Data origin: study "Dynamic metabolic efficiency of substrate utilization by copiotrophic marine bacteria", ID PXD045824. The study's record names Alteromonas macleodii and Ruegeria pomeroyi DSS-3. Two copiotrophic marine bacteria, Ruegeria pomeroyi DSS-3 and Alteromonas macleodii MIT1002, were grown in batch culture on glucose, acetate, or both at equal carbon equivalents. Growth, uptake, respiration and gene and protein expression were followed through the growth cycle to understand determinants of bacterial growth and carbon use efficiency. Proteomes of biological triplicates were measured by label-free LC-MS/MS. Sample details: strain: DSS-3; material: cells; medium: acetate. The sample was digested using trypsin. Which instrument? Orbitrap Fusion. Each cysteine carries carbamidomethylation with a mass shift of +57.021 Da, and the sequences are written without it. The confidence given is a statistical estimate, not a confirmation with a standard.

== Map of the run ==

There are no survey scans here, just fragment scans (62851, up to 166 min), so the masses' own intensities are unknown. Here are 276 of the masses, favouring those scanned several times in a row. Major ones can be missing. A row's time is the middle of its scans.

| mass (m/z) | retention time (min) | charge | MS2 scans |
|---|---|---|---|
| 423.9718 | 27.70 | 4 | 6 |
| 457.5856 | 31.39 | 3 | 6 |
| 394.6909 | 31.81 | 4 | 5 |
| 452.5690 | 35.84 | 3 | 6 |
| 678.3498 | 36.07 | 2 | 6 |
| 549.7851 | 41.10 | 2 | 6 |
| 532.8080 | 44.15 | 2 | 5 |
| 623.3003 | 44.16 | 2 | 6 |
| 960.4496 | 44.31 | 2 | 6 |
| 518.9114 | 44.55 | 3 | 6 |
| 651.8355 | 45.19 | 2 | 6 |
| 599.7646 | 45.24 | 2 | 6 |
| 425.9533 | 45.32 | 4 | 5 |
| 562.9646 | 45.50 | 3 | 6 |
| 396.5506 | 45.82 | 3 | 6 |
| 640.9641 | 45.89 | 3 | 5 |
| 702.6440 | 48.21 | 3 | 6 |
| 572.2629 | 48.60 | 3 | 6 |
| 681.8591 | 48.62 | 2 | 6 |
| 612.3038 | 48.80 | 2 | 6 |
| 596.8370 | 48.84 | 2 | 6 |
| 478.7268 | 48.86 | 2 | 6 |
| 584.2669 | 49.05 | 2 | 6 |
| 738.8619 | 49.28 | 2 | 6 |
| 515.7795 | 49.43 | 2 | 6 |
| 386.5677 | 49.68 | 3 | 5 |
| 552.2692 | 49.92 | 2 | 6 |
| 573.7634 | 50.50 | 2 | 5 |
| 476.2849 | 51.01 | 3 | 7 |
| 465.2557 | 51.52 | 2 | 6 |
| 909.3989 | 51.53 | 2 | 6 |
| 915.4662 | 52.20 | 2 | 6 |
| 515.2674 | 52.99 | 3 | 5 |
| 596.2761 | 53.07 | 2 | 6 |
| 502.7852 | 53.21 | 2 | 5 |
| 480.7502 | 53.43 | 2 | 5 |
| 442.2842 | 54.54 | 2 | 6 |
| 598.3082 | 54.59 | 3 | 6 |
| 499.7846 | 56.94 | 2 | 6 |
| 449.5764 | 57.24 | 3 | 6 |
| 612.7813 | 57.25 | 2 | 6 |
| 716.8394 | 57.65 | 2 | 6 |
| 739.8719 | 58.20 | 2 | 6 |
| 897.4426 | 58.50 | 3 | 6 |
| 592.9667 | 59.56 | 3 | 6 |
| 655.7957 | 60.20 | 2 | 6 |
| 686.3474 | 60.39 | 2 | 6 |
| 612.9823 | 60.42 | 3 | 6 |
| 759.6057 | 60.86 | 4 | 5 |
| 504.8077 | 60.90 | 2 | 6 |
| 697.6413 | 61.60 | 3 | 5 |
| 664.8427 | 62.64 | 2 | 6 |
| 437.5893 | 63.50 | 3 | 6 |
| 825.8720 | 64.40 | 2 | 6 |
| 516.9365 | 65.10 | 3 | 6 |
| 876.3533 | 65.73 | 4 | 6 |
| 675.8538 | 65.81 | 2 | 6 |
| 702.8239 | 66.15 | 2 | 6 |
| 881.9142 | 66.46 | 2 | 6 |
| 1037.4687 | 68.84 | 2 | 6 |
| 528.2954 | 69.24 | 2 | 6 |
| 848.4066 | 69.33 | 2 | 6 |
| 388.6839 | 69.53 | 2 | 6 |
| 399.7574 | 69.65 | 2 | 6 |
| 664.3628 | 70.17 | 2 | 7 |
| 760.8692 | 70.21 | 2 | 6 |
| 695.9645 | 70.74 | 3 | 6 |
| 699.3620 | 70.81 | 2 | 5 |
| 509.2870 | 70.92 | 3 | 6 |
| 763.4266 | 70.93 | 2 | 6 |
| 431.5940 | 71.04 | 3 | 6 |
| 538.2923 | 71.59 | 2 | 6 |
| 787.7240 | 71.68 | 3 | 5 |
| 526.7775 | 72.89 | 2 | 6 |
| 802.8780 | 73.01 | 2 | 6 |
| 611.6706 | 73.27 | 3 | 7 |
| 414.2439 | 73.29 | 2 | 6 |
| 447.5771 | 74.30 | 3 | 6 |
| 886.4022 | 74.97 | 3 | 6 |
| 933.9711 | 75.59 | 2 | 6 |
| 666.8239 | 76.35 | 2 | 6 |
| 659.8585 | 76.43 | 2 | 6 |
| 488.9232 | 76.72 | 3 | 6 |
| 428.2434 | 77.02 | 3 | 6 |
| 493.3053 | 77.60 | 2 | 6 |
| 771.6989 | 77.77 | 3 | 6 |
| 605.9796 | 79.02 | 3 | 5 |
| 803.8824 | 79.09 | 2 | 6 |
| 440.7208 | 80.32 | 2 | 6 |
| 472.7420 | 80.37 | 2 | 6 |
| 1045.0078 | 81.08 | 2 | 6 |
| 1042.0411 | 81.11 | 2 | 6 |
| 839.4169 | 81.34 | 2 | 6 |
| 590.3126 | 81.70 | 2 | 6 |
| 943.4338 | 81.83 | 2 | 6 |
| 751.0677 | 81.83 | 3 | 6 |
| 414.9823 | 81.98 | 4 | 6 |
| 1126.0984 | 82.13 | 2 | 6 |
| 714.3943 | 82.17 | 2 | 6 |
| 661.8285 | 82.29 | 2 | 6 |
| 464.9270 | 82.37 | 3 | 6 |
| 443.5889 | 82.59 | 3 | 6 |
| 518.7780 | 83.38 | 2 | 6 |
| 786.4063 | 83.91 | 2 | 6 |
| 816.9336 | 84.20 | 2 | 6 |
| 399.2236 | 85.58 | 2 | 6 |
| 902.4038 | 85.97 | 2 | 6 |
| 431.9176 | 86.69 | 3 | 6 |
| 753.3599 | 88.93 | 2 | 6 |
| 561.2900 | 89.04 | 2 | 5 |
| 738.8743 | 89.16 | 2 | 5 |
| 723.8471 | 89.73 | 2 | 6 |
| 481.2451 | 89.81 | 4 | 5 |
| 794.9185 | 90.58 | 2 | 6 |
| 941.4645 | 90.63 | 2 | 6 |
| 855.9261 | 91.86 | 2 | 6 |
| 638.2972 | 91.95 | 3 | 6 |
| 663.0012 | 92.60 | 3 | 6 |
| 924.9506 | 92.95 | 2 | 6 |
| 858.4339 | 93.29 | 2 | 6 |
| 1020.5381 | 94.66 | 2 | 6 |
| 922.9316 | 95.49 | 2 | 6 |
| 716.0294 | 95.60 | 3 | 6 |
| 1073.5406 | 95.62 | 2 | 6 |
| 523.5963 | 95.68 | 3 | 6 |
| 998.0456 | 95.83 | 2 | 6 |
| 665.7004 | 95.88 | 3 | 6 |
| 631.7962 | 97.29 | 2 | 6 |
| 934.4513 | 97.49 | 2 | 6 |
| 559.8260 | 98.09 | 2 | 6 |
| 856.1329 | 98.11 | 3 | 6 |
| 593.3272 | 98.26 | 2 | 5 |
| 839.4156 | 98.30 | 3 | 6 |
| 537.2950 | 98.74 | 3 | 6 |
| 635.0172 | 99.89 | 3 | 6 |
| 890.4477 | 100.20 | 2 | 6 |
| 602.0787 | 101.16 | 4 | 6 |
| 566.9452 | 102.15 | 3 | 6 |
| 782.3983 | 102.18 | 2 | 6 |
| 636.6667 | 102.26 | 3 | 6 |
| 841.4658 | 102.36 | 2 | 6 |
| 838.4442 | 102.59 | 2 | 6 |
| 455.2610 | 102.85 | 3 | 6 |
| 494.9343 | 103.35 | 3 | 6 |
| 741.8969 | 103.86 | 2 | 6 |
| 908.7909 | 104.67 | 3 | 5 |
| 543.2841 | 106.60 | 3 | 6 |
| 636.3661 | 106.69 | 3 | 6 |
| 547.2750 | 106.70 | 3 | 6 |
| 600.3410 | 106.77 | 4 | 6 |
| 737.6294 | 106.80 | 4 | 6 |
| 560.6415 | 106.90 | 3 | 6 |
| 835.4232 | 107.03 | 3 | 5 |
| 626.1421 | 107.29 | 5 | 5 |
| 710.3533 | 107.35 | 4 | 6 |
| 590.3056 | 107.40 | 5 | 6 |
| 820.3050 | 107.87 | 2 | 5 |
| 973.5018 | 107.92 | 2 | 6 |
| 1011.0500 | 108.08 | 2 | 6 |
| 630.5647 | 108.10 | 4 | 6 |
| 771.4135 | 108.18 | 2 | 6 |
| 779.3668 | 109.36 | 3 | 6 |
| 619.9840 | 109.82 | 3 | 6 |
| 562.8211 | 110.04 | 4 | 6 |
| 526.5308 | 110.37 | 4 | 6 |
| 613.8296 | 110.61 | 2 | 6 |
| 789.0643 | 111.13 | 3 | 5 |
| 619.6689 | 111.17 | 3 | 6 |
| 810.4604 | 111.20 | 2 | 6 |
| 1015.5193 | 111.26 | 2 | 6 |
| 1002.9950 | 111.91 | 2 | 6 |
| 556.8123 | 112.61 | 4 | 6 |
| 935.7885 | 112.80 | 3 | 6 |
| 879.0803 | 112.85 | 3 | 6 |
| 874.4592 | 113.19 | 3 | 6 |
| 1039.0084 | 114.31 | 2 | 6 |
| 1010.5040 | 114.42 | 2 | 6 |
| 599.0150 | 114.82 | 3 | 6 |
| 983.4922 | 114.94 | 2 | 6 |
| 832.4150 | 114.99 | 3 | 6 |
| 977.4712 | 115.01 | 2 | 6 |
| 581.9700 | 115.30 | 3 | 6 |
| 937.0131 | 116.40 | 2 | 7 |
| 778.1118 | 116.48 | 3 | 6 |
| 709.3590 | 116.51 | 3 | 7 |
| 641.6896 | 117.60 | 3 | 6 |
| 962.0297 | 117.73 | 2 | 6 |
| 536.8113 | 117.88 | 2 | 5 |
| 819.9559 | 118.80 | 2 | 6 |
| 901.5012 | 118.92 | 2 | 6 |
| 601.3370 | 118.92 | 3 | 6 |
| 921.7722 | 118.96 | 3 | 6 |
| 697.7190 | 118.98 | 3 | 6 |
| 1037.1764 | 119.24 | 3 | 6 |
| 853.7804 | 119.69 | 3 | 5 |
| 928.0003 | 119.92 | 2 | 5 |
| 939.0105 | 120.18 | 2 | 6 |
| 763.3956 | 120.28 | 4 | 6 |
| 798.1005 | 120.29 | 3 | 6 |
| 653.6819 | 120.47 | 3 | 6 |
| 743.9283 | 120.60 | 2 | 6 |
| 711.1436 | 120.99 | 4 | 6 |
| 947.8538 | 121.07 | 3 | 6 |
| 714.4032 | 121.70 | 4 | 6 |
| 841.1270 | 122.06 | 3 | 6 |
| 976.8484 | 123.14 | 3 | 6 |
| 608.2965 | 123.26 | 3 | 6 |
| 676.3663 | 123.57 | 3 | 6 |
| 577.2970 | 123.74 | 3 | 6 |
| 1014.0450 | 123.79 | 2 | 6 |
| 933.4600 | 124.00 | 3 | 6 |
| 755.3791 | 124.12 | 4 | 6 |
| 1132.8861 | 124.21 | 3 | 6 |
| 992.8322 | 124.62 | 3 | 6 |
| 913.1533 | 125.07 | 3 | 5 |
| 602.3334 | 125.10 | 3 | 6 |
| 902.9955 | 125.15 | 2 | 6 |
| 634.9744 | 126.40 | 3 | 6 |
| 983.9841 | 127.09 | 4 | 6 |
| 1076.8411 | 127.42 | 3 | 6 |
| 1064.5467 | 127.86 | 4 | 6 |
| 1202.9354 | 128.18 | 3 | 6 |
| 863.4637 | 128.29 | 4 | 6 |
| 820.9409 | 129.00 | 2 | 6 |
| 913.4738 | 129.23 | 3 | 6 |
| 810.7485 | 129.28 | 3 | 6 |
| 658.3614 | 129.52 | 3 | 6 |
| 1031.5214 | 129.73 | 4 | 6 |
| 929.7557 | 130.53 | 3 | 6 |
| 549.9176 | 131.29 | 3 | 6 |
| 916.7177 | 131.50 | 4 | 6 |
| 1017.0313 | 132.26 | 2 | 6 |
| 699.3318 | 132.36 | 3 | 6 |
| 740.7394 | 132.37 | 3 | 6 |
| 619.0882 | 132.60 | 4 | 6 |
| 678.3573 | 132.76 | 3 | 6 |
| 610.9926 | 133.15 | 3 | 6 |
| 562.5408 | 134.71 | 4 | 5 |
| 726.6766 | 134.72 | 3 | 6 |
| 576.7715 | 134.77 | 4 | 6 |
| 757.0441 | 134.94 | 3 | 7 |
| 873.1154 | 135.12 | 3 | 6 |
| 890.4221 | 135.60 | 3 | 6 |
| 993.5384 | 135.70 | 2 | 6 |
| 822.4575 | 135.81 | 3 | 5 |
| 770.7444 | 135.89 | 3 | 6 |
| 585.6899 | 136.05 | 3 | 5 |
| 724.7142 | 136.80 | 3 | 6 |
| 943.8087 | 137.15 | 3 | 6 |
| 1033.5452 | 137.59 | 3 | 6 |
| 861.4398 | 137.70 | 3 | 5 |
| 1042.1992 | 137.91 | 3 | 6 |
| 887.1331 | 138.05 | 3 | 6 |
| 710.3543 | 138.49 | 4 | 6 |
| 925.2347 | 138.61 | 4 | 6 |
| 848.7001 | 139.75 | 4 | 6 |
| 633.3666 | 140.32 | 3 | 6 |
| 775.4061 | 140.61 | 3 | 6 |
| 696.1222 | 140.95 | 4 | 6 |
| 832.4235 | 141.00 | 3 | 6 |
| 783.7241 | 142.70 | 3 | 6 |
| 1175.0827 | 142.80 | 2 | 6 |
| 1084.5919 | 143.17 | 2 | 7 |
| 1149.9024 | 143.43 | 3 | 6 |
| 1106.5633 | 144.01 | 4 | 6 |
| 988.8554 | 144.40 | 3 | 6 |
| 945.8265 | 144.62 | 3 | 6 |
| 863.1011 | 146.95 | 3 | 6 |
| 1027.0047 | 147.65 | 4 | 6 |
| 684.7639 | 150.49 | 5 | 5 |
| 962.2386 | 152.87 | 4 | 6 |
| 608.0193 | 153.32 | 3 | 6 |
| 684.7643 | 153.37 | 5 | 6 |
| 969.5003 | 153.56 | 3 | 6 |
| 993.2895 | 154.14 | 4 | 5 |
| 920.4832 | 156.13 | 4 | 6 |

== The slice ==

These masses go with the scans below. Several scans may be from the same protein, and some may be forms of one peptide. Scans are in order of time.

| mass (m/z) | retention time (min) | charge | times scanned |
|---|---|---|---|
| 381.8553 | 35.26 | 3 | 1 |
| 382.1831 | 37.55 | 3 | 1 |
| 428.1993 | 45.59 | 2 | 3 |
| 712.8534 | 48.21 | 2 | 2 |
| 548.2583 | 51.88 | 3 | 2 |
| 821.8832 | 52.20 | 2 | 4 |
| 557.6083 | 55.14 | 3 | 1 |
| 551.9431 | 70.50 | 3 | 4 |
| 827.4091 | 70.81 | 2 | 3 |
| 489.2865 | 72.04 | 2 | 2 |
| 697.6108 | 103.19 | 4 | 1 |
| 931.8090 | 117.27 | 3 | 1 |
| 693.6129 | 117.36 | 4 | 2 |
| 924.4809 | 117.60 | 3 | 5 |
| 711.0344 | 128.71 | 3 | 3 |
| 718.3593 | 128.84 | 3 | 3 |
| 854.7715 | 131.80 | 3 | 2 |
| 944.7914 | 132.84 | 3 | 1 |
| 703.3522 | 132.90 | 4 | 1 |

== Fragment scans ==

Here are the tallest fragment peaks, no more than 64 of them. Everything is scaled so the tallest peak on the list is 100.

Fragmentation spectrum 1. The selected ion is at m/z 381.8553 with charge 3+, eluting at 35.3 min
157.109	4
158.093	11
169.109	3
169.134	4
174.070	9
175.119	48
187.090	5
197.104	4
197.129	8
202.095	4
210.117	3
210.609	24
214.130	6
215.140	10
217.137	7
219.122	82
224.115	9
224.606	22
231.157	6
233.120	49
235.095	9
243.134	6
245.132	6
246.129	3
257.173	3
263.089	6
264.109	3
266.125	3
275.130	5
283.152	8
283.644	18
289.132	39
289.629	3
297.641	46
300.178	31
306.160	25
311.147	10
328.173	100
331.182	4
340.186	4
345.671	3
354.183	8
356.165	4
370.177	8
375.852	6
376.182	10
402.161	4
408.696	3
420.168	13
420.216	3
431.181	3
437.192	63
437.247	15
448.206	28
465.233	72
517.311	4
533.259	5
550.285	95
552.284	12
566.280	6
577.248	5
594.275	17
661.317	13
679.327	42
Candidate peptides:
- RGNHEIMMR	0.99
Ion assignments:
ion	m/z
b3	328.173
y4	550.285
b4	465.233
b4++	233.120
y1	175.119
b5++	297.641
y5	679.327
y2-NH3	289.132
a3	300.178
b4-NH3	448.206
y2	306.160
b4-NH3++	224.606
b5	594.275
y5-H2O	661.317
y1-NH3	158.093
internal-EI-CO	215.140
precursor-NH3+++	376.182
b3-NH3	311.147
internal-MM-CO	235.095
b4-H2O++	224.115
b6++	354.183
internal-IM-CO	217.137
internal-IM	245.132
precursor-H2O+++	375.852
b2	214.130
internal-MM	263.089
internal-EI	243.134
a5	566.280
y4-NH3	533.259
b5-NH3	577.248
b2-NH3	197.104
y1-H2O	157.109
y6++	408.696
b6-NH3++	345.671

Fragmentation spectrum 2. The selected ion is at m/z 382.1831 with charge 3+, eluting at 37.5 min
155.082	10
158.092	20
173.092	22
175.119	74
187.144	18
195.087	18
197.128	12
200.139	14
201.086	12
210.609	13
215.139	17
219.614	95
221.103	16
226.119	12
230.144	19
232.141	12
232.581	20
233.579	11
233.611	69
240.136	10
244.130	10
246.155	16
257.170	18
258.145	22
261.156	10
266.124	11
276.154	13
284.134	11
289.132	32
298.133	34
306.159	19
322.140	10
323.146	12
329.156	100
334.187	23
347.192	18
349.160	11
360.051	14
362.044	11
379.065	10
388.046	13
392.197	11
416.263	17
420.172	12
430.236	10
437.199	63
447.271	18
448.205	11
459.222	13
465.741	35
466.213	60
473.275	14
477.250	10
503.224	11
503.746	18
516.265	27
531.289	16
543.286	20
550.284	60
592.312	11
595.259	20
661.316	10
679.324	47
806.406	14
Against scan 1, this peptide measures about 0.98 Da heavier. Shared peaks include that scan's y1, y2, y4 and y5. Shifted by that mass, divided by the ion's charge: that scan's b3 to 329.156, b4 to 466.213, b4++ to 233.611, b5 to 595.259, b5++ to 298.133.
Candidate peptides:
- RGN(+0.98)HEIMMR	0.98
Ion assignments:
ion	m/z
b3	329.156
y1	175.119
b4++	233.611
y3	437.199
y4	550.284
b4	466.213
y5	679.324
b5++	298.133
y2-NH3	289.132
y1-NH3	158.092
b5	595.259
y2	306.159
y3-NH3	420.172
b4-H2O	448.205
y5-H2O	661.316

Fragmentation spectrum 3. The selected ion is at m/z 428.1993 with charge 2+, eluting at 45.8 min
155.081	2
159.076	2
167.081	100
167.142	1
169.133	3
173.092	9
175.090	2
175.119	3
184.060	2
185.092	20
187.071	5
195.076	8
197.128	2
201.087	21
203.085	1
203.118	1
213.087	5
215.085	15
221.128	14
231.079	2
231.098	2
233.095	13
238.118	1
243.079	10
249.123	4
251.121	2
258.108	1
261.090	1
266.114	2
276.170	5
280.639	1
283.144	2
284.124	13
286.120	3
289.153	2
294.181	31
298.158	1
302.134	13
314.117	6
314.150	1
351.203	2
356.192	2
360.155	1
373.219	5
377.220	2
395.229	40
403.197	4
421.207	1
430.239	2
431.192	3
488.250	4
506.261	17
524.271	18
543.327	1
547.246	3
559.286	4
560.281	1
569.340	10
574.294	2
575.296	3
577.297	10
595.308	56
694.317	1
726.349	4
Candidate peptides:
- EMAETFK	0.99
Ion assignments:
ion	m/z
y5	595.308
y3	395.229
y2	294.181
internal-AE	201.087
y4	524.271
y4-H2O	506.261
internal-TF-CO	221.128
a2	233.095
internal-AET	302.134
internal-AET-H2O	284.124
b2-H2O	243.079
y5-H2O	577.297
internal-AE-CO	173.092
b3-H2O	314.117
y2-H2O	276.170
internal-ET-H2O	213.087
y6	726.349
internal-TF	249.123
y3-H2O	377.220
y5-H2O++	289.153
internal-MA-CO	175.090
internal-ET	231.098
b2	261.090
internal-MA	203.085
y5++	298.158

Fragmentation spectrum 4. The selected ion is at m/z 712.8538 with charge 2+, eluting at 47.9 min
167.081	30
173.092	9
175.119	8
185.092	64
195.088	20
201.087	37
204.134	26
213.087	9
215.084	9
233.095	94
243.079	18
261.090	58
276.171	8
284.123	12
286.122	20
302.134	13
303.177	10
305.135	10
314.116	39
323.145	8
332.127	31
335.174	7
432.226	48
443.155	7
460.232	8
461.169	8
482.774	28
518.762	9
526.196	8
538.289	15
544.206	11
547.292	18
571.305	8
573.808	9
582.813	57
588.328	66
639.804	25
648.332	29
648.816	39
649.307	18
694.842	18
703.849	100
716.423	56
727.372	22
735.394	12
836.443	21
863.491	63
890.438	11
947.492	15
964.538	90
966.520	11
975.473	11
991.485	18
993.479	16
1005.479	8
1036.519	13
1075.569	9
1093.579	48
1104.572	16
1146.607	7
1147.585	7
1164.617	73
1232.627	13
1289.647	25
Compared with scan 3, the neutral mass is about 569.31 Da heavier. Shared peaks include scan 3's b2. Moved by the same mass, divided by the ion's charge: that scan's y2 to 863.491 (y7 here), y3 to 964.538 (y8 here), y4 to 1093.579 (y9 here), y5 to 1164.617 (y10 here), y5++ to 582.813 (y10++ here).
Candidate peptides:
- EMAETFKRPMGK	0.99
Ion assignments:
ion	m/z
precursor-H2O++	703.849
a2	233.095
y8	964.538
y10	1164.617
y5	588.328
y7	863.491
b2	261.090
y10++	582.813
y6	716.423
y4	432.226
y9	1093.579
b3-H2O	314.116
internal-AE	201.087
b3	332.127
y11++	648.332
y8++	482.774
y2	204.134
b11++	639.804
internal-PMG	286.122
y9++	547.292
b2-H2O	243.079
b8	993.479
y9-H2O++	538.289
internal-AET	302.134
internal-AET-H2O	284.123
b5-H2O	544.206
b8-H2O	975.473
y10-H2O++	573.808
internal-AE-CO	173.092
y9-H2O	1075.569
internal-FK	276.171
b4	461.169
y5-NH3	571.305
y10-NH3	1147.585
y3	335.174
b4-H2O	443.155
y10-H2O	1146.607

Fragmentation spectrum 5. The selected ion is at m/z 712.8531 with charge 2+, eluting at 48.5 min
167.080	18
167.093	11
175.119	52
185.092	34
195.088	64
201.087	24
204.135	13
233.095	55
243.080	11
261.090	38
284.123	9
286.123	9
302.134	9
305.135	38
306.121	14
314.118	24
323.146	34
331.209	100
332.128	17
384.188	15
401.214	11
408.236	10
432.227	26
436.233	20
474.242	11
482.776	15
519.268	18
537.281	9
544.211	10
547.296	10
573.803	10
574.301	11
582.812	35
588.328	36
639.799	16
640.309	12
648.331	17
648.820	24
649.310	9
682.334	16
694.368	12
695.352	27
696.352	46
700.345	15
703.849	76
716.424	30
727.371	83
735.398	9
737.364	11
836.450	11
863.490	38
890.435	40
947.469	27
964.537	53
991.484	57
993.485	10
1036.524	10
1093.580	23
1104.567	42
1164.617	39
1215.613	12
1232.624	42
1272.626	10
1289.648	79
Same precursor as scan 4. Recurring here: scan 4's y7, y8, y8++, y9, y9++, y10, y10++ and y11++.
Candidate peptides:
- EMAETFKRPMGK	0.99
Ion assignments:
ion	m/z
precursor-H2O++	703.849
a2	233.095
y8	964.537
y10	1164.617
y7	863.490
b2	261.090
y5	588.328
y10++	582.812
y6	716.424
y4	432.227
b3-H2O	314.118
y9	1093.580
y11++	648.331
b3	332.128
b11++	639.799
y8++	482.776
y2	204.135
b2-H2O	243.080
y10-NH3++	574.301
y9++	547.296
b5-H2O	544.211
y10-H2O++	573.803
b8	993.485
internal-AET	302.134
internal-PMG	286.123
internal-AET-H2O	284.123

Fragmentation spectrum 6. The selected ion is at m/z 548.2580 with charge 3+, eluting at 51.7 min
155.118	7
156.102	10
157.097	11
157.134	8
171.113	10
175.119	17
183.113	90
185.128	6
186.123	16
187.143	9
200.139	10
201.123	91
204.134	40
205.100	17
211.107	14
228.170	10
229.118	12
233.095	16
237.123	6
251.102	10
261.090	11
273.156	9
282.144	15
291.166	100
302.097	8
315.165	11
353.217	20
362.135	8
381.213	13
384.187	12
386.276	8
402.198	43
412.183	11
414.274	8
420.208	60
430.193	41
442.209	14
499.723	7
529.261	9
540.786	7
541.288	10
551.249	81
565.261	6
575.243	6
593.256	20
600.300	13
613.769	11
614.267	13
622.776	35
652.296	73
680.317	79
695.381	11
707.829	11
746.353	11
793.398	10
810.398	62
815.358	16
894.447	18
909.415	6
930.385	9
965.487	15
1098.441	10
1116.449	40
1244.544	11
Candidate peptides:
- EVAVKGEDYTMESGK	0.99
Ion assignments:
ion	m/z
y3	291.166
a2	201.123
y5	551.249
y6	652.296
b8-H2O	810.398
y4	420.208
y4-H2O	402.198
internal-KGED	430.193
y2	204.134
y10	1116.449
y11++	622.776
internal-TM-CO	205.100
y7	815.358
internal-TM	233.095
y2-H2O	186.123
b3-H2O	282.144
b2-H2O	211.107
y11-NH3++	614.267
b4-H2O	381.213
b2	229.118
y13++	707.829
internal-KGE	315.165
internal-ME	261.090
y11-H2O++	613.769
y11	1244.544
y10-H2O	1098.441
internal-VA	171.113
internal-VK	228.170
y8	930.385
y3-H2O	273.156
internal-TME	362.135
internal-GED	302.097
Likely co-fragmented peptide: KATIPGGMYR [z=2] - y1 175.119, b2 200.139, y6 680.317, y7 793.398, y8 894.447, y9 965.487

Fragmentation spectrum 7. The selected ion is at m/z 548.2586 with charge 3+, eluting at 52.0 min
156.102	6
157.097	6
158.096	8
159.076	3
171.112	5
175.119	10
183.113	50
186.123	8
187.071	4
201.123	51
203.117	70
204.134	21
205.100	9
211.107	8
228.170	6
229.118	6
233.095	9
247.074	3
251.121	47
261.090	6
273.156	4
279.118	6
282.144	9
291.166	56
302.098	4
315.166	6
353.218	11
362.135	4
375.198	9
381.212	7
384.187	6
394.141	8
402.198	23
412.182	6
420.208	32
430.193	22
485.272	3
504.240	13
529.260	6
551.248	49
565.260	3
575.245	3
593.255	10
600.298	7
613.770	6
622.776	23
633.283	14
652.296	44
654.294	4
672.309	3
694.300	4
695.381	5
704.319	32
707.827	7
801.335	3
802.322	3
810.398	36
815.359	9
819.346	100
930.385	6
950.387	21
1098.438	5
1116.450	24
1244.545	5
The same precursor as scan 6 and at about the same time. The peaks in common include scan 6's y5, y6, y7, y8, y10, y11, y11++ and y13++.
Candidate peptides:
- EVAVKGEDYTMESGK	0.99
Ion assignments:
ion	m/z
y3	291.166
a2	201.123
y5	551.248
y6	652.296
b8-H2O	810.398
y4	420.208
y10	1116.450
y4-H2O	402.198
y11++	622.776
internal-KGED	430.193
y2	204.134
b3-H2O	282.144
internal-TM	233.095
internal-TM-CO	205.100
y7	815.359
b2-H2O	211.107
y2-H2O	186.123
b4-H2O	381.212
y13++	707.827
y11-H2O++	613.770
b2	229.118
internal-KGE	315.166
internal-ME	261.090
y8	930.385
internal-VK	228.170
y11	1244.545
internal-VA	171.112
y10-H2O	1098.438
internal-TME	362.135
internal-GE	187.071
internal-GED	302.098
y3-H2O	273.156
internal-GE-CO	159.076
y12++	672.309
Likely co-fragmented peptide: FMDAEEAER [z=2] - y1 175.119, y3 375.198, b3 394.141, y4 504.240, y5 633.283, y6 704.319, y7 819.346, y8 950.387

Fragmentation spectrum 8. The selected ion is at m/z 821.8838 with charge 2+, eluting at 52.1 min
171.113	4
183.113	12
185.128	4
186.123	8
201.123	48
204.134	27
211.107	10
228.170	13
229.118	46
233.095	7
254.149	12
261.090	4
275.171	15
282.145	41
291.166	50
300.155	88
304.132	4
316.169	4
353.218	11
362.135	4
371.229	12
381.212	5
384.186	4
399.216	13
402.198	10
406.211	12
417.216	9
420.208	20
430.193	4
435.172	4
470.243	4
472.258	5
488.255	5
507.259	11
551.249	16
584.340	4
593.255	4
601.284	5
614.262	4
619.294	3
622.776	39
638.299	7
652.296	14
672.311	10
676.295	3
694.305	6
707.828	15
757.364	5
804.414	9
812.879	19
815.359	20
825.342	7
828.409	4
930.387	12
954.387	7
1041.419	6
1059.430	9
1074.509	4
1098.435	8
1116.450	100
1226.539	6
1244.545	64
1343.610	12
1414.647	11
Same neutral mass as scan 6, at another charge and at about the same time. Recurring here: scan 6's y5, y6, y7, y8, y10, y11, y11++ and y13++.
Candidate peptides:
- EVAVKGEDYTMESGK	0.99
Ion assignments:
ion	m/z
y10	1116.450
b3	300.155
y11	1244.545
y3	291.166
a2	201.123
b2	229.118
b3-H2O	282.145
y11++	622.776
y2	204.134
y4	420.208
y7	815.359
precursor-H2O++	812.879
y5	551.249
y13++	707.828
y6	652.296
internal-VK	228.170
y12	1343.610
y8	930.387
y13	1414.647
y12++	672.311
b2-H2O	211.107
y4-H2O	402.198
y9	1059.430
y2-H2O	186.123
y10-H2O	1098.435
internal-TM	233.095
y11-H2O	1226.539
y9-H2O	1041.419
b4-H2O	381.212
y14++	757.364
internal-VA	171.113
y11-NH3++	614.262
internal-KGED	430.193
internal-TME	362.135
internal-ME	261.090
b8	828.409
b10-H2O	1074.509
b6	584.340

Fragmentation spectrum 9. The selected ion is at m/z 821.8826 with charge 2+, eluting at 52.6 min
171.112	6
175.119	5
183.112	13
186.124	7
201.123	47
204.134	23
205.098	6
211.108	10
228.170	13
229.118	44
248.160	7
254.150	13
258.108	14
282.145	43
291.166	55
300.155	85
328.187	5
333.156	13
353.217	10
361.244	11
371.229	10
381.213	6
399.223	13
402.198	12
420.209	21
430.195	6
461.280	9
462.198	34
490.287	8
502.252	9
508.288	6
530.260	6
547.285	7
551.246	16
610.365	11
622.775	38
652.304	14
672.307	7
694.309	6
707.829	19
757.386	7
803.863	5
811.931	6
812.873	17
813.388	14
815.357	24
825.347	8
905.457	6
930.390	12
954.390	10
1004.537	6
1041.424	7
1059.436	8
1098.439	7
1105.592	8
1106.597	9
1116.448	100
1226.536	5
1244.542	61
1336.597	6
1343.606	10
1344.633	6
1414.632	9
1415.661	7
Same neutral mass as scan 6, in a different charge state. The peaks in common include that scan's y4, y5, y7, y8, y10, y11, y11++ and y13++.
Candidate peptides:
- EVAVKGEDYTMESGK	0.99
Ion assignments:
ion	m/z
y10	1116.448
b3	300.155
y11	1244.542
y3	291.166
a2	201.123
b2	229.118
b3-H2O	282.145
y11++	622.775
y7	815.357
y2	204.134
y4	420.209
y13++	707.829
precursor-H2O++	812.873
y5	551.246
b4	399.223
internal-VK	228.170
y8	930.390
y4-H2O	402.198
y12	1343.606
a4	371.229
b2-H2O	211.108
y9	1059.436
y9-H2O	1041.424
y10-H2O	1098.439
y2-H2O	186.124
y12++	672.307
b4-H2O	381.213
internal-VA	171.112
internal-KGED	430.195
y11-H2O	1226.536

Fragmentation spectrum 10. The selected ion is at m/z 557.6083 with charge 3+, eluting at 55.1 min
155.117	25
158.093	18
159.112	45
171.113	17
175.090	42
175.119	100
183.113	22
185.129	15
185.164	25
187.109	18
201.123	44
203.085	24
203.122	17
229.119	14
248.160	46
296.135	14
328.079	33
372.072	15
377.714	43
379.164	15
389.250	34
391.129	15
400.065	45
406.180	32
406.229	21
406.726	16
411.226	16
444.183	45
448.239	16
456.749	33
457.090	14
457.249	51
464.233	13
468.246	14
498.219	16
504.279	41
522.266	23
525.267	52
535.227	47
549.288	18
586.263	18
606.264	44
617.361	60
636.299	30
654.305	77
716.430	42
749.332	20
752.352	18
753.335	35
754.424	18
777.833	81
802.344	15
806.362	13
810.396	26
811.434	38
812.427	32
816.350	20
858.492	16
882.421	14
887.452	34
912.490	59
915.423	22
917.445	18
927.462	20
Candidate peptides:
- IKNEM(+15.99)LDGVEGGYTK as its M+1 isotope	0.90
Ion assignments:
ion	m/z
y6	654.305
y5	525.267
y2	248.160
y6-H2O	636.299
y8	810.396
b8	917.445
y3	411.226
y4	468.246

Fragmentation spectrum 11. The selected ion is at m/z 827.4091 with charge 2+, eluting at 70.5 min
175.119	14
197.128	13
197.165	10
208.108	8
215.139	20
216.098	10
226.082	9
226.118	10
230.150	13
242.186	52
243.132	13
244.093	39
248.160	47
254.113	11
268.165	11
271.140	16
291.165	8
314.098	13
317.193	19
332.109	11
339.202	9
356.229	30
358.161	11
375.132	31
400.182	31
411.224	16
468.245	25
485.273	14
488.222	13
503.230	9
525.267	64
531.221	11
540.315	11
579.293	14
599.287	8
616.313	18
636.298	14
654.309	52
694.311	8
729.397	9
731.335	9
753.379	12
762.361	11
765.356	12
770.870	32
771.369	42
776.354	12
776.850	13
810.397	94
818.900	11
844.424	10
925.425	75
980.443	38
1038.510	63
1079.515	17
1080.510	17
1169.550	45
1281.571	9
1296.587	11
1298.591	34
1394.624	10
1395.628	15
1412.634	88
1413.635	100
Candidate peptides:
- IKNEMLDGVEGGYTK	0.99
Ion assignments:
ion	m/z
y13 M+1	1413.635
y8	810.397
y13	1412.634
y9	925.425
y5	525.267
y10	1038.510
b2	242.186
y6	654.309
y2	248.160
y11	1169.550
y14++ M+1	771.369
internal-NE	244.093
y12	1298.591
y14++	770.870
internal-NEM	375.132
b3	356.229
y4	468.245
b5	616.313
y3	411.224
y13-H2O M+1	1395.628
b4	485.273
y6-H2O	636.298
y2-H2O	230.150
y7	753.379
y14-NH3++	762.361
precursor-NH3++	818.900
internal-NE-CO	216.098
b7	844.424
y13-H2O	1394.624
internal-NE-H2O	226.082
internal-KNEM	503.230
b3-NH3	339.202
y12-NH3	1281.571
b6	729.397
b5-NH3	599.287

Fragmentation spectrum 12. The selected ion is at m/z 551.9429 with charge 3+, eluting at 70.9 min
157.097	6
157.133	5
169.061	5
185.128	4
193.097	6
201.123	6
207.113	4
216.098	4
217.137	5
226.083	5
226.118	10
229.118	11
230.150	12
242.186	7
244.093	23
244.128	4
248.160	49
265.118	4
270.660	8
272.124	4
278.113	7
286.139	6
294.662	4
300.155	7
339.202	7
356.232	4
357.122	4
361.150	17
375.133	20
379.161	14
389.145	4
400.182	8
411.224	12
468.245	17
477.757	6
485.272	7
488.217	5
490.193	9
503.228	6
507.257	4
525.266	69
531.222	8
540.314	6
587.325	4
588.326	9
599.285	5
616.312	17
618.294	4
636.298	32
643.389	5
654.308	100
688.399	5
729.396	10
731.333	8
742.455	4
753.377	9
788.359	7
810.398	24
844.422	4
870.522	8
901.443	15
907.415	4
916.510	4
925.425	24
The same neutral mass as scan 11, at another charge and at about the same time. Recurring here: scan 11's y2, y3, y4, y5, y6, y7, y8 and y9.
Candidate peptides:
- IKNEMLDGVEGGYTK	0.99
Ion assignments:
ion	m/z
y6	654.308
y5	525.266
y2	248.160
y6-H2O	636.298
y8	810.398
y9	925.425
internal-NE	244.093
internal-NEM	375.133
b5	616.312
y4	468.245
b8	901.443
internal-GGYT	379.161
y3	411.224
y2-H2O	230.150
internal-LD	229.118
b6	729.396
y7	753.377
b3-NH3	339.202
internal-GGY	278.113
b4	485.272
b2	242.186
internal-LDG	286.139
internal-LD-CO	201.123
internal-KNEM	503.228
internal-GV	157.097
b5-NH3	599.285
internal-NEML	488.217
internal-NE-H2O	226.083
internal-YT	265.118
internal-NE-CO	216.098
internal-NEM-H2O	357.122
y9-H2O	907.415
y5-H2O	507.257
internal-DGV	272.124
b7	844.422
b3	356.232

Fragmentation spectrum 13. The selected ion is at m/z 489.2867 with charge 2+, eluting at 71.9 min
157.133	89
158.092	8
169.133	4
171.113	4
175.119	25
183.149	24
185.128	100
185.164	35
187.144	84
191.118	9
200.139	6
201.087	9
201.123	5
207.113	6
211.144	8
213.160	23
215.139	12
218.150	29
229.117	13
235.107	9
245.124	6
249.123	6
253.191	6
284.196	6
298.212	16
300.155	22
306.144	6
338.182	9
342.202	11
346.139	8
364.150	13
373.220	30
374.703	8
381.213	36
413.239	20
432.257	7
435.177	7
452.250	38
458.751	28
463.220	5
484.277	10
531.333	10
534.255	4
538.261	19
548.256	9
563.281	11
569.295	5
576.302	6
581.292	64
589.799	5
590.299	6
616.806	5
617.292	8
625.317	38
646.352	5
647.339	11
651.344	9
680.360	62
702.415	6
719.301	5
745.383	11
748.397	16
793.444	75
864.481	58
Candidate peptides:
- IALVEAYAK	0.99
Ion assignments:
ion	m/z
b2	185.128
a2	157.133
y7	793.444
y5	581.292
y6	680.360
y8	864.481
y4	452.250
y3	381.213
internal-LV-CO	185.164
y2	218.150
internal-LV	213.160
internal-VEA	300.155
internal-ALVE	413.239
b3	298.212
internal-VE	229.117
internal-EAY	364.150
internal-LVE	342.202
y5-H2O	563.281
internal-EA	201.087
internal-AY	235.107
internal-EAY-H2O	346.139
internal-ALV	284.196
internal-AY-CO	207.113
internal-AYA	306.144
y2-H2O	200.139
y2-NH3	201.123
internal-VEAY	463.220

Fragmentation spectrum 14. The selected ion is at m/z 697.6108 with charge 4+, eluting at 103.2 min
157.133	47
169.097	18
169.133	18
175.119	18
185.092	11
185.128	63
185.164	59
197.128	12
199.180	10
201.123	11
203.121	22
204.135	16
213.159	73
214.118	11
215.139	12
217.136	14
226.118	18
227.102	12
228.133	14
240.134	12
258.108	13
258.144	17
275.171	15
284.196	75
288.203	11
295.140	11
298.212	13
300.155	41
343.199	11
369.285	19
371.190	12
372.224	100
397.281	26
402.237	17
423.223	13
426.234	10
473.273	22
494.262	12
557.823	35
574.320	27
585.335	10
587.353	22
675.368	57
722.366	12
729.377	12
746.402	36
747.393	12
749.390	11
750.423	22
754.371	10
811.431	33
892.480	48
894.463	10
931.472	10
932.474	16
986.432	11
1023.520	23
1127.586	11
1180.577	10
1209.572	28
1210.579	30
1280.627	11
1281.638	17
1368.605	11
Candidate peptides:
- VLAILGDM(+15.99)VTTDHISPAGSFATTTPAGK	0.90
Ion assignments:
ion	m/z
y4	372.224
b3	284.196
b2	213.159
internal-LA	185.128
a2	185.164
y7	675.368
internal-LA-CO	157.133
internal-TTP	300.155
y8	746.402
b8-H2O	811.431
y6	574.320
b4	397.281
y5	473.273
a4	369.285
internal-PA	169.097
internal-PAG	226.118
y3-NH3	258.144
y2	204.135
y3	275.171
y5-H2O++	228.133
internal-LAI	298.212
y8-NH3	729.377
internal-TTPA	371.190
internal-SP	185.092
internal-VT	201.123

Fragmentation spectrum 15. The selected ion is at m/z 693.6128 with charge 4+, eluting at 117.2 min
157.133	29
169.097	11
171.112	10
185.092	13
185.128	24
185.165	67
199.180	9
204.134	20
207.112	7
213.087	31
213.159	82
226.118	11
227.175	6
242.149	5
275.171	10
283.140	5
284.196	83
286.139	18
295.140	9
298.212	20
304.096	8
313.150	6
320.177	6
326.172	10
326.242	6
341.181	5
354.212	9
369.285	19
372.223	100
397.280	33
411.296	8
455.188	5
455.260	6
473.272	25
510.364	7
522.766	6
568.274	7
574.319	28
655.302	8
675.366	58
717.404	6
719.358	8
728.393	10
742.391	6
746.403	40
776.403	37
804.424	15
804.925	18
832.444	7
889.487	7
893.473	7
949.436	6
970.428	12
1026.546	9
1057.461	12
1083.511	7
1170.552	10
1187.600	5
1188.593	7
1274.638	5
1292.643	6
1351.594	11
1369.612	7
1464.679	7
Against scan 14, this peptide measures about 15.99 Da lighter. Recurring here: scan 14's b4, y2, y3, y4, y5, y6, y7 and y8.
Candidate peptides:
- VLAILGDMVTTDHISPAGSFATTTPAGK	0.99
Ion assignments:
ion	m/z
y4	372.223
b3	284.196
b2	213.159
a2	185.165
y7	675.366
y8	746.403
b4	397.280
internal-LA-CO	157.133
y6	574.319
y5	473.272
internal-LA	185.128
y2	204.134
internal-LAI	298.212
a4	369.285
internal-LGD	286.139
internal-SP	185.092
internal-PAG	226.118
internal-PA	169.097
y3	275.171
internal-LG	171.112
y8-H2O	728.393
y4-H2O	354.212
internal-IL-CO	199.180
internal-GDM	304.096
internal-LAIL	411.296
b16++	832.444
y13-NH3	1188.593
y9	893.473
b5	510.364
internal-IL	227.175
internal-SPAG	313.150
y5-H2O	455.260
y14	1292.643
y14-H2O	1274.638
internal-TTDH	455.188
y13-H2O	1187.600

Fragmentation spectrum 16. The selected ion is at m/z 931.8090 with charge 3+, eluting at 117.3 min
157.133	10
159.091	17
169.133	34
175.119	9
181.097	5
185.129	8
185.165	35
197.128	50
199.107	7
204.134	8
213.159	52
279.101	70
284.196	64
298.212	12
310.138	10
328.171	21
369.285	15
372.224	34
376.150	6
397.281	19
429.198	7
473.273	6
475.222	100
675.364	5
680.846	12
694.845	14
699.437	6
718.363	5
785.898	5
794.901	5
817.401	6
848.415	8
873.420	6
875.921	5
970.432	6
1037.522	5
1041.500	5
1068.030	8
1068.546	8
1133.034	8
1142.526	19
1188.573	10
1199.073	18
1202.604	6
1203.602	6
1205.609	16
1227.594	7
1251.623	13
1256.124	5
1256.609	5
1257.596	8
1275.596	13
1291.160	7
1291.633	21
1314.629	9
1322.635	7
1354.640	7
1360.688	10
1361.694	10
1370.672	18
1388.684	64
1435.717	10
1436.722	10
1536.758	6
Candidate peptides:
- VLAILGDMVTTDHISPAGSFATTTPAGK plus a sodium ion in place of a proton (+21.982 Da), site not determined	0.40
Ion assignments:
ion	m/z
b13	1388.684
b3	284.196
b2	213.159
a2	185.165
y4	372.224
b4	397.281
y23++	1142.526
b13-H2O	1370.672
y24++	1199.073
y13	1205.609
a4	369.285
b13++	694.845
b12	1251.623
internal-LAI	298.212
a13 M+1	1361.694
a13	1360.688
internal-LA-CO	157.133
y13-NH3	1188.573
internal-LA	185.129
y2	204.134
internal-TP	199.107
y5	473.273
b24-H2O++	1202.604
internal-TP-H2O	181.097
b15++	794.901
y11	1037.522
b15-H2O++	785.898
y7	675.364

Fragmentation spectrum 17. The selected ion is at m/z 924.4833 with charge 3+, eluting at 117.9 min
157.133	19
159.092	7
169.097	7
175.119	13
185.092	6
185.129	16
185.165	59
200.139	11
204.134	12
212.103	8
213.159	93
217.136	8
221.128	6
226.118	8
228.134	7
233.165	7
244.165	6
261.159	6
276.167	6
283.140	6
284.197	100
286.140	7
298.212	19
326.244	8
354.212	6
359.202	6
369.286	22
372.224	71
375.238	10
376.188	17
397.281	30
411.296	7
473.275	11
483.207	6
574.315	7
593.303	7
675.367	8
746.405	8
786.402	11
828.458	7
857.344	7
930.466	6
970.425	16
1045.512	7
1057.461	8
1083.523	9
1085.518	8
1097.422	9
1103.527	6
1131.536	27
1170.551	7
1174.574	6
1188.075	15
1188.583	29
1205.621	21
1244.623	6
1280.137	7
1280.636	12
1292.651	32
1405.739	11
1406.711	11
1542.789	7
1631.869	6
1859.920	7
Same neutral mass as scan 15, at another charge. Recurring here: that scan's b4, y2, y4, y5, y6, y7, y8 and y14.
Candidate peptides:
- VLAILGDMVTTDHISPAGSFATTTPAGK	0.99
Ion assignments:
ion	m/z
b3	284.197
b2	213.159
y4	372.224
a2	185.165
y14	1292.651
b4	397.281
y13-NH3	1188.583
y23++	1131.536
a4	369.286
y13	1205.621
internal-LAI	298.212
internal-LA-CO	157.133
internal-LA	185.129
y24++	1188.075
y26++ M+1	1280.636
y2	204.134
y5	473.275
y15	1405.739
y7	675.367
y8	746.405
internal-PAG	226.118
internal-LGD	286.140
internal-PA	169.097
y6	574.315
internal-LAIL	411.296
y16	1542.789
y5-H2O++	228.134
y19	1859.920
y26++	1280.137
y21++	1045.512
y19++	930.466
y25++	1244.623
y4-H2O	354.212
internal-SP	185.092

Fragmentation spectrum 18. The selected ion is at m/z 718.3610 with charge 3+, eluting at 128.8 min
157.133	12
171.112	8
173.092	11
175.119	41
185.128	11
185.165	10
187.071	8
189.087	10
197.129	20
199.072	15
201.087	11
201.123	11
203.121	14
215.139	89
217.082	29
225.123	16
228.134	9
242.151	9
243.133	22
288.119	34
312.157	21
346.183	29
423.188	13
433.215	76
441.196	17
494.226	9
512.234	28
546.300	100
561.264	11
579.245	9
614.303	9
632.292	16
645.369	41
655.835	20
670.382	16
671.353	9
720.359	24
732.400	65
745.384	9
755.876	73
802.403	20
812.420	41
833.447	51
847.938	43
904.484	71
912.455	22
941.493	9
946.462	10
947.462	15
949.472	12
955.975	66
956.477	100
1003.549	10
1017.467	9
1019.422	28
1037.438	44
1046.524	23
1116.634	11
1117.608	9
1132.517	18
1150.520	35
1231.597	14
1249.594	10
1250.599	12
Candidate peptides:
- ELSEAIAEGDLVATSVLSGNR with a sodium ion in place of a proton (+21.982 Da) (unlocalised)	0.45
- EISEAIAEGDLVATSVLSGNR with a sodium ion in place of a proton (+21.982 Da); the site is not settled	0.45
The sequence fits with Ile and with Leu.
Ion assignments under the best match:
ion	m/z
y19++ M+1	956.477
y5	546.300
a2	215.139
y4	433.215
y15++	755.876
y9	904.484
y19++	955.975
y7	732.400
y8	833.447
b10	1037.438
y17++	847.938
y1	175.119
y6	645.369
y16++	812.420
b11	1150.520
internal-SEA	288.119
y3	346.183
internal-SE	217.082
b10-H2O	1019.422
b5-H2O	512.234
y14++	720.359
b2	243.133
y18++	912.455
b3-H2O	312.157
y13++	655.835
b11-H2O	1132.517
b4-H2O	441.196
b2-H2O	225.123
y19-NH3++	947.462
internal-SE-H2O	199.072
internal-AI-CO	157.133
b12 M+1	1250.599
internal-AT	173.092
internal-AI	185.128
internal-LS	201.123
internal-EA	201.087
y11	1116.634
y10	1003.549
b12	1249.594
internal-TS	189.087
internal-EG	187.071
internal-VA	171.112

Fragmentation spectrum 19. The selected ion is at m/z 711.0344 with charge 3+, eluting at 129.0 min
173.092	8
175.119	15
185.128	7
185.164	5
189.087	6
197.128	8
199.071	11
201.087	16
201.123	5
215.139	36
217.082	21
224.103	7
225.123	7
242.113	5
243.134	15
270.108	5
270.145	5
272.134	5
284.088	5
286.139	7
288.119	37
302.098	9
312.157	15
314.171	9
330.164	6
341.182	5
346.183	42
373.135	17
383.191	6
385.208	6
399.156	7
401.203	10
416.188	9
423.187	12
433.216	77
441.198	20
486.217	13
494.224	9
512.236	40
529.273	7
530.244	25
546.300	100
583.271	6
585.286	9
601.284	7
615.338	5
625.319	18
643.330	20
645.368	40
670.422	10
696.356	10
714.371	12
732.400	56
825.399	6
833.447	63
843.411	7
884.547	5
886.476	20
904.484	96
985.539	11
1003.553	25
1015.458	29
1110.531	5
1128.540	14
Candidate peptides:
- ELSEAIAEGDLVATSVLSGNR	0.50
- EISEAIAEGDLVATSVLSGNR	0.50
The sequence fits with Ile and with Leu.
Ion assignments under the best match:
ion	m/z
y5	546.300
y9	904.484
y4	433.216
y8	833.447
y7	732.400
y3	346.183
b5-H2O	512.236
y6	645.368
internal-SEA	288.119
a2	215.139
b10	1015.458
b5	530.244
y10	1003.553
internal-SE	217.082
y9-H2O	886.476
b6	643.330
b4-H2O	441.198
b6-H2O	625.319
internal-AEGD	373.135
internal-EA	201.087
b2	243.134
b3-H2O	312.157
y1	175.119
b11	1128.540
b7	714.371
internal-SE-H2O	199.071
y10-H2O	985.539
b7-H2O	696.356
internal-LSEA	401.203
y4-NH3	416.188
internal-EGD	302.098
internal-EAI	314.171
internal-AT	173.092
b8	843.411
b2-H2O	225.123
internal-AI	185.128
y5-NH3	529.273
internal-GDL	286.139
internal-TS	189.087
internal-EAIA	385.208
b3	330.164
b8-H2O	825.399
internal-SEA-H2O	270.108
internal-EGD-H2O	284.088
y2-NH3	272.134
a6	615.338
internal-LS	201.123
b11-H2O	1110.531

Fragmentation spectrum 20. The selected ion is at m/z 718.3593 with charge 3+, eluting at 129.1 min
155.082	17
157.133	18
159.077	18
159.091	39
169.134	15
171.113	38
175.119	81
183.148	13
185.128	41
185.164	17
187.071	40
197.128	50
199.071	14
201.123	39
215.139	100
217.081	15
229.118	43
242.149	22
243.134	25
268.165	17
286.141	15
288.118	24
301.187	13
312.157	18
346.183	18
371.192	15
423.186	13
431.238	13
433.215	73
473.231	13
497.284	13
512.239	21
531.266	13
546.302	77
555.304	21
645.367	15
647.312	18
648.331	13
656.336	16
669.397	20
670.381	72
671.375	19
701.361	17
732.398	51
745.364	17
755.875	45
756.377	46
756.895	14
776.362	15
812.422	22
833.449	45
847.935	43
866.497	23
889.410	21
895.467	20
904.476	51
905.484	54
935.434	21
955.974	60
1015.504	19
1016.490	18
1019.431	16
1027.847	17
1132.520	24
Candidate peptides:
- ELSEAIAEGDLVATSVLSGNR, carrying a sodium ion in place of a proton (+21.982 Da) at an undetermined site	0.45
- EISEAIAEGDLVATSVLSGNR, carrying a sodium ion in place of a proton (+21.982 Da) at an undetermined site	0.45
The sequence fits with Ile and with Leu.
Ion assignments under the best match:
ion	m/z
a2	215.139
y1	175.119
y5	546.302
y4	433.215
y19++	955.974
y9 M+1	905.484
y9	904.476
y7	732.398
y15++ M+1	756.377
y8	833.449
y15++	755.875
y17++	847.935
internal-AI	185.128
internal-EG	187.071
internal-LS	201.123
internal-VA	171.113
b2	243.134
b11-H2O	1132.520
internal-SEA	288.118
y16++	812.422
b5-H2O	512.239
y3	346.183
internal-AI-CO	157.133
b3-H2O	312.157
internal-EG-CO	159.077
b10-H2O	1019.431
internal-SE	217.081
internal-IAEG	371.192
y6	645.367
internal-SE-H2O	199.071

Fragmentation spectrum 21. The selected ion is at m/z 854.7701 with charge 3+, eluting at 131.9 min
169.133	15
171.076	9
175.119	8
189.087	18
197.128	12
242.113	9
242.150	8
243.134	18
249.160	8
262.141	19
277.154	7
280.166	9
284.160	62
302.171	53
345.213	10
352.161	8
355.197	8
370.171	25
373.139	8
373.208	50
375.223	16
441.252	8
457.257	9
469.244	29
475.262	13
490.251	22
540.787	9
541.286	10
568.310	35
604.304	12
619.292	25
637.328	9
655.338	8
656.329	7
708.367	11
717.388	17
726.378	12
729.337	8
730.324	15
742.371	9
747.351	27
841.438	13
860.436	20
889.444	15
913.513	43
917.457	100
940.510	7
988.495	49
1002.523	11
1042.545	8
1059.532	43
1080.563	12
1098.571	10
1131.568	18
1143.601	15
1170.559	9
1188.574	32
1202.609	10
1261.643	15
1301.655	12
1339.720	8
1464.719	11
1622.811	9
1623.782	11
Candidate peptides:
- TSLAPGSQVVSAYLEAAGLQEDLDK	0.98
Ion assignments:
ion	m/z
y8	917.457
b3-H2O	284.160
b3	302.171
b4	373.208
y9	988.495
y10	1059.532
internal-PGSQVV	568.310
y11	1188.574
internal-PGSQV	469.244
y6	747.351
y5	619.292
internal-PGSQ	370.171
y4	490.251
y7	860.436
y2	262.141
internal-LE	243.134
b2	189.087
y3	375.223
y6-NH3	730.324
b13	1261.643
b9	841.438
y12	1301.655
b12-H2O	1080.563
y13	1464.719
b12	1098.571
a4	345.213
y11-H2O	1170.559
internal-PGS	242.113
b2-H2O	171.076
b8	742.371
internal-YL-CO	249.160
b4-H2O	355.197
y6-H2O	729.337
internal-LQ	242.150
internal-YL	277.154
b10	940.510

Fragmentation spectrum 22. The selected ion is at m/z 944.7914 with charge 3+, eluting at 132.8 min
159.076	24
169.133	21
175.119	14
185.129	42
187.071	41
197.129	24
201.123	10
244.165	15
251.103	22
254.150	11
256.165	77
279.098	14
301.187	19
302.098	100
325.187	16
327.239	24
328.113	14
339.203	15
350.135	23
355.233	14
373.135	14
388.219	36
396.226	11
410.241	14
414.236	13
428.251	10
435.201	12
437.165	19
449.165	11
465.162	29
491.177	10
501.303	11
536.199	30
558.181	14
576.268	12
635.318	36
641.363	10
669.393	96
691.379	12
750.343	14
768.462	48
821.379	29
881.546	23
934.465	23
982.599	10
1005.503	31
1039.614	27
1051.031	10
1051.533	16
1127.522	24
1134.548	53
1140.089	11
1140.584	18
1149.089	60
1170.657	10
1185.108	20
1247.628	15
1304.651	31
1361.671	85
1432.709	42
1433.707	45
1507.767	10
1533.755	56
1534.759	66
Candidate peptides:
- DADYAPVYTDTLSLDMGTIVPAISGPK with a sodium ion in place of a proton (+21.982 Da) (unlocalised)	0.90
Ion assignments:
ion	m/z
b3	302.098
y7	669.393
y22++	1149.089
y8	768.462
b2	187.071
y4	388.219
b5	536.199
b4	465.162
y11	1039.614
a2	159.076
internal-ADY	350.135
y9	881.546
a4	437.165
y3	301.187
y22-NH3++	1140.584
y20++ M+1	1051.533
y2	244.165
internal-PVYTD	576.268
y5	501.303
y22-H2O++	1140.089
y20++	1051.031
y12	1170.657
y15	1507.767
y10	982.599

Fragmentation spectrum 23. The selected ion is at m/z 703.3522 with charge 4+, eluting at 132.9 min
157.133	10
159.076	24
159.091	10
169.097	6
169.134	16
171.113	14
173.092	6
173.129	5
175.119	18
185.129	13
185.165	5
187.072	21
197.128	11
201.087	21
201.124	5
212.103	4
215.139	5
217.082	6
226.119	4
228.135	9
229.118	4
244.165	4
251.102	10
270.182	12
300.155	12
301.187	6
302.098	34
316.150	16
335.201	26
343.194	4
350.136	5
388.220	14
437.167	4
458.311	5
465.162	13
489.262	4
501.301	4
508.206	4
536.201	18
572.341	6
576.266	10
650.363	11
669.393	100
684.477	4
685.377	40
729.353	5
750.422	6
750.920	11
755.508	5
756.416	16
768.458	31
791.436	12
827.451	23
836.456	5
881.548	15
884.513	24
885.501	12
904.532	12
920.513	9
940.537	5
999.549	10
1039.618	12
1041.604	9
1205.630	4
Compared with scan 22, the neutral mass is about 21.97 Da lighter. Recurring here: scan 22's y2, y3, y4, y5, y7, y8, y9 and y11.
Candidate peptides:
- DADYAPVYTDTLSLDMGTIVPAISGPK	0.99
Ion assignments:
ion	m/z
y7	669.393
b3	302.098
y8	768.458
y7++	335.201
a2	159.076
b2	187.072
b5	536.201
internal-PV-CO	169.134
internal-SLD	316.150
y9	881.548
y4	388.220
internal-AI	185.129
b4	465.162
y11	1039.618
y16-NH3++	791.436
internal-PV	197.128
internal-AI-CO	157.133
internal-PVYTD	576.266
internal-AP	169.097
y6	572.341
internal-TD	217.082
y3	301.187
internal-TL	215.139
internal-ADY	350.136
internal-LS	201.124
internal-LS-CO	173.129
a5	508.206
y5	501.301
a4	437.167
y2	244.165
internal-LD	229.118
Likely co-fragmented peptide: AEVAGPGFLNLTLAAPVWQR [z=3] - y1 175.119, b2 201.087, b3 300.155, y5 685.377, b8 729.353, y6 756.416, y7 827.451, y8 940.537

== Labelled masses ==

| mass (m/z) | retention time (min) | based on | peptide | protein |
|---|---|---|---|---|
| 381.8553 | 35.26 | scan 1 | RGNHEIMMR | acnA |
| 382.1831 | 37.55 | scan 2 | RGN(+0.98)HEIMMR | acnA |
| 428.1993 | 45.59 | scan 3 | EMAETFK | acnA |
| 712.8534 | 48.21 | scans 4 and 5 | EMAETFKRPMGK | acnA |
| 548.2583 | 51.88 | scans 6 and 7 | EVAVKGEDYTMESGK | acnA |
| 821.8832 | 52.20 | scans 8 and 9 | EVAVKGEDYTMESGK | acnA |
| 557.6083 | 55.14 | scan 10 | IKNEM(+15.99)LDGVEGGYTK as its M+1 isotope | acnA |
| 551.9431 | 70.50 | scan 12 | IKNEMLDGVEGGYTK | acnA |
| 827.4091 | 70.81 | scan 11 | IKNEMLDGVEGGYTK | acnA |
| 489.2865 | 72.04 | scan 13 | IALVEAYAK | acnA |
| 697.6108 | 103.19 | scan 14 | VLAILGDM(+15.99)VTTDHISPAGSFATTTPAGK | acnA |
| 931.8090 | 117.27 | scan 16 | VLAILGDMVTTDHISPAGSFATTTPAGK plus a sodium ion in place of a proton (+21.982 Da), site not determined (only a guess) | acnA, if the peptide is right |
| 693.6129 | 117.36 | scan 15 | VLAILGDMVTTDHISPAGSFATTTPAGK | acnA |
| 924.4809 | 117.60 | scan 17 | VLAILGDMVTTDHISPAGSFATTTPAGK | acnA |
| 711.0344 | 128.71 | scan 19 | ELSEAIAEGDLVATSVLSGNR (I or L uncertain) | acnA |
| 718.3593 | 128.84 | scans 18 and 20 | ELSEAIAEGDLVATSVLSGNR, carrying a sodium ion in place of a proton (+21.982 Da) at an undetermined site (I or L uncertain) | acnA |
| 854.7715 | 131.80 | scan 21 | TSLAPGSQVVSAYLEAAGLQEDLDK | acnA |
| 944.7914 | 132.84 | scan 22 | DADYAPVYTDTLSLDMGTIVPAISGPK plus a sodium ion in place of a proton (+21.982 Da), site not determined | acnA |
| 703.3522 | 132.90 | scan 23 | DADYAPVYTDTLSLDMGTIVPAISGPK | acnA |

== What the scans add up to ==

- Scans 1, 2, 3, 4, 5, 6, 7, 8, 9, 10, 11, 12, 13, 14, 15, 17, 18, 19, 20, 21, 22 and 23: 10 peptides of Aconitate hydratase (acnA, Q5LR20). These scans cover residues 344-352, 359-385, 403-429, 470-494, 517-537, 668-695, 714-722 and 730-744 of its 896 residues. Scan 16 may belong here too.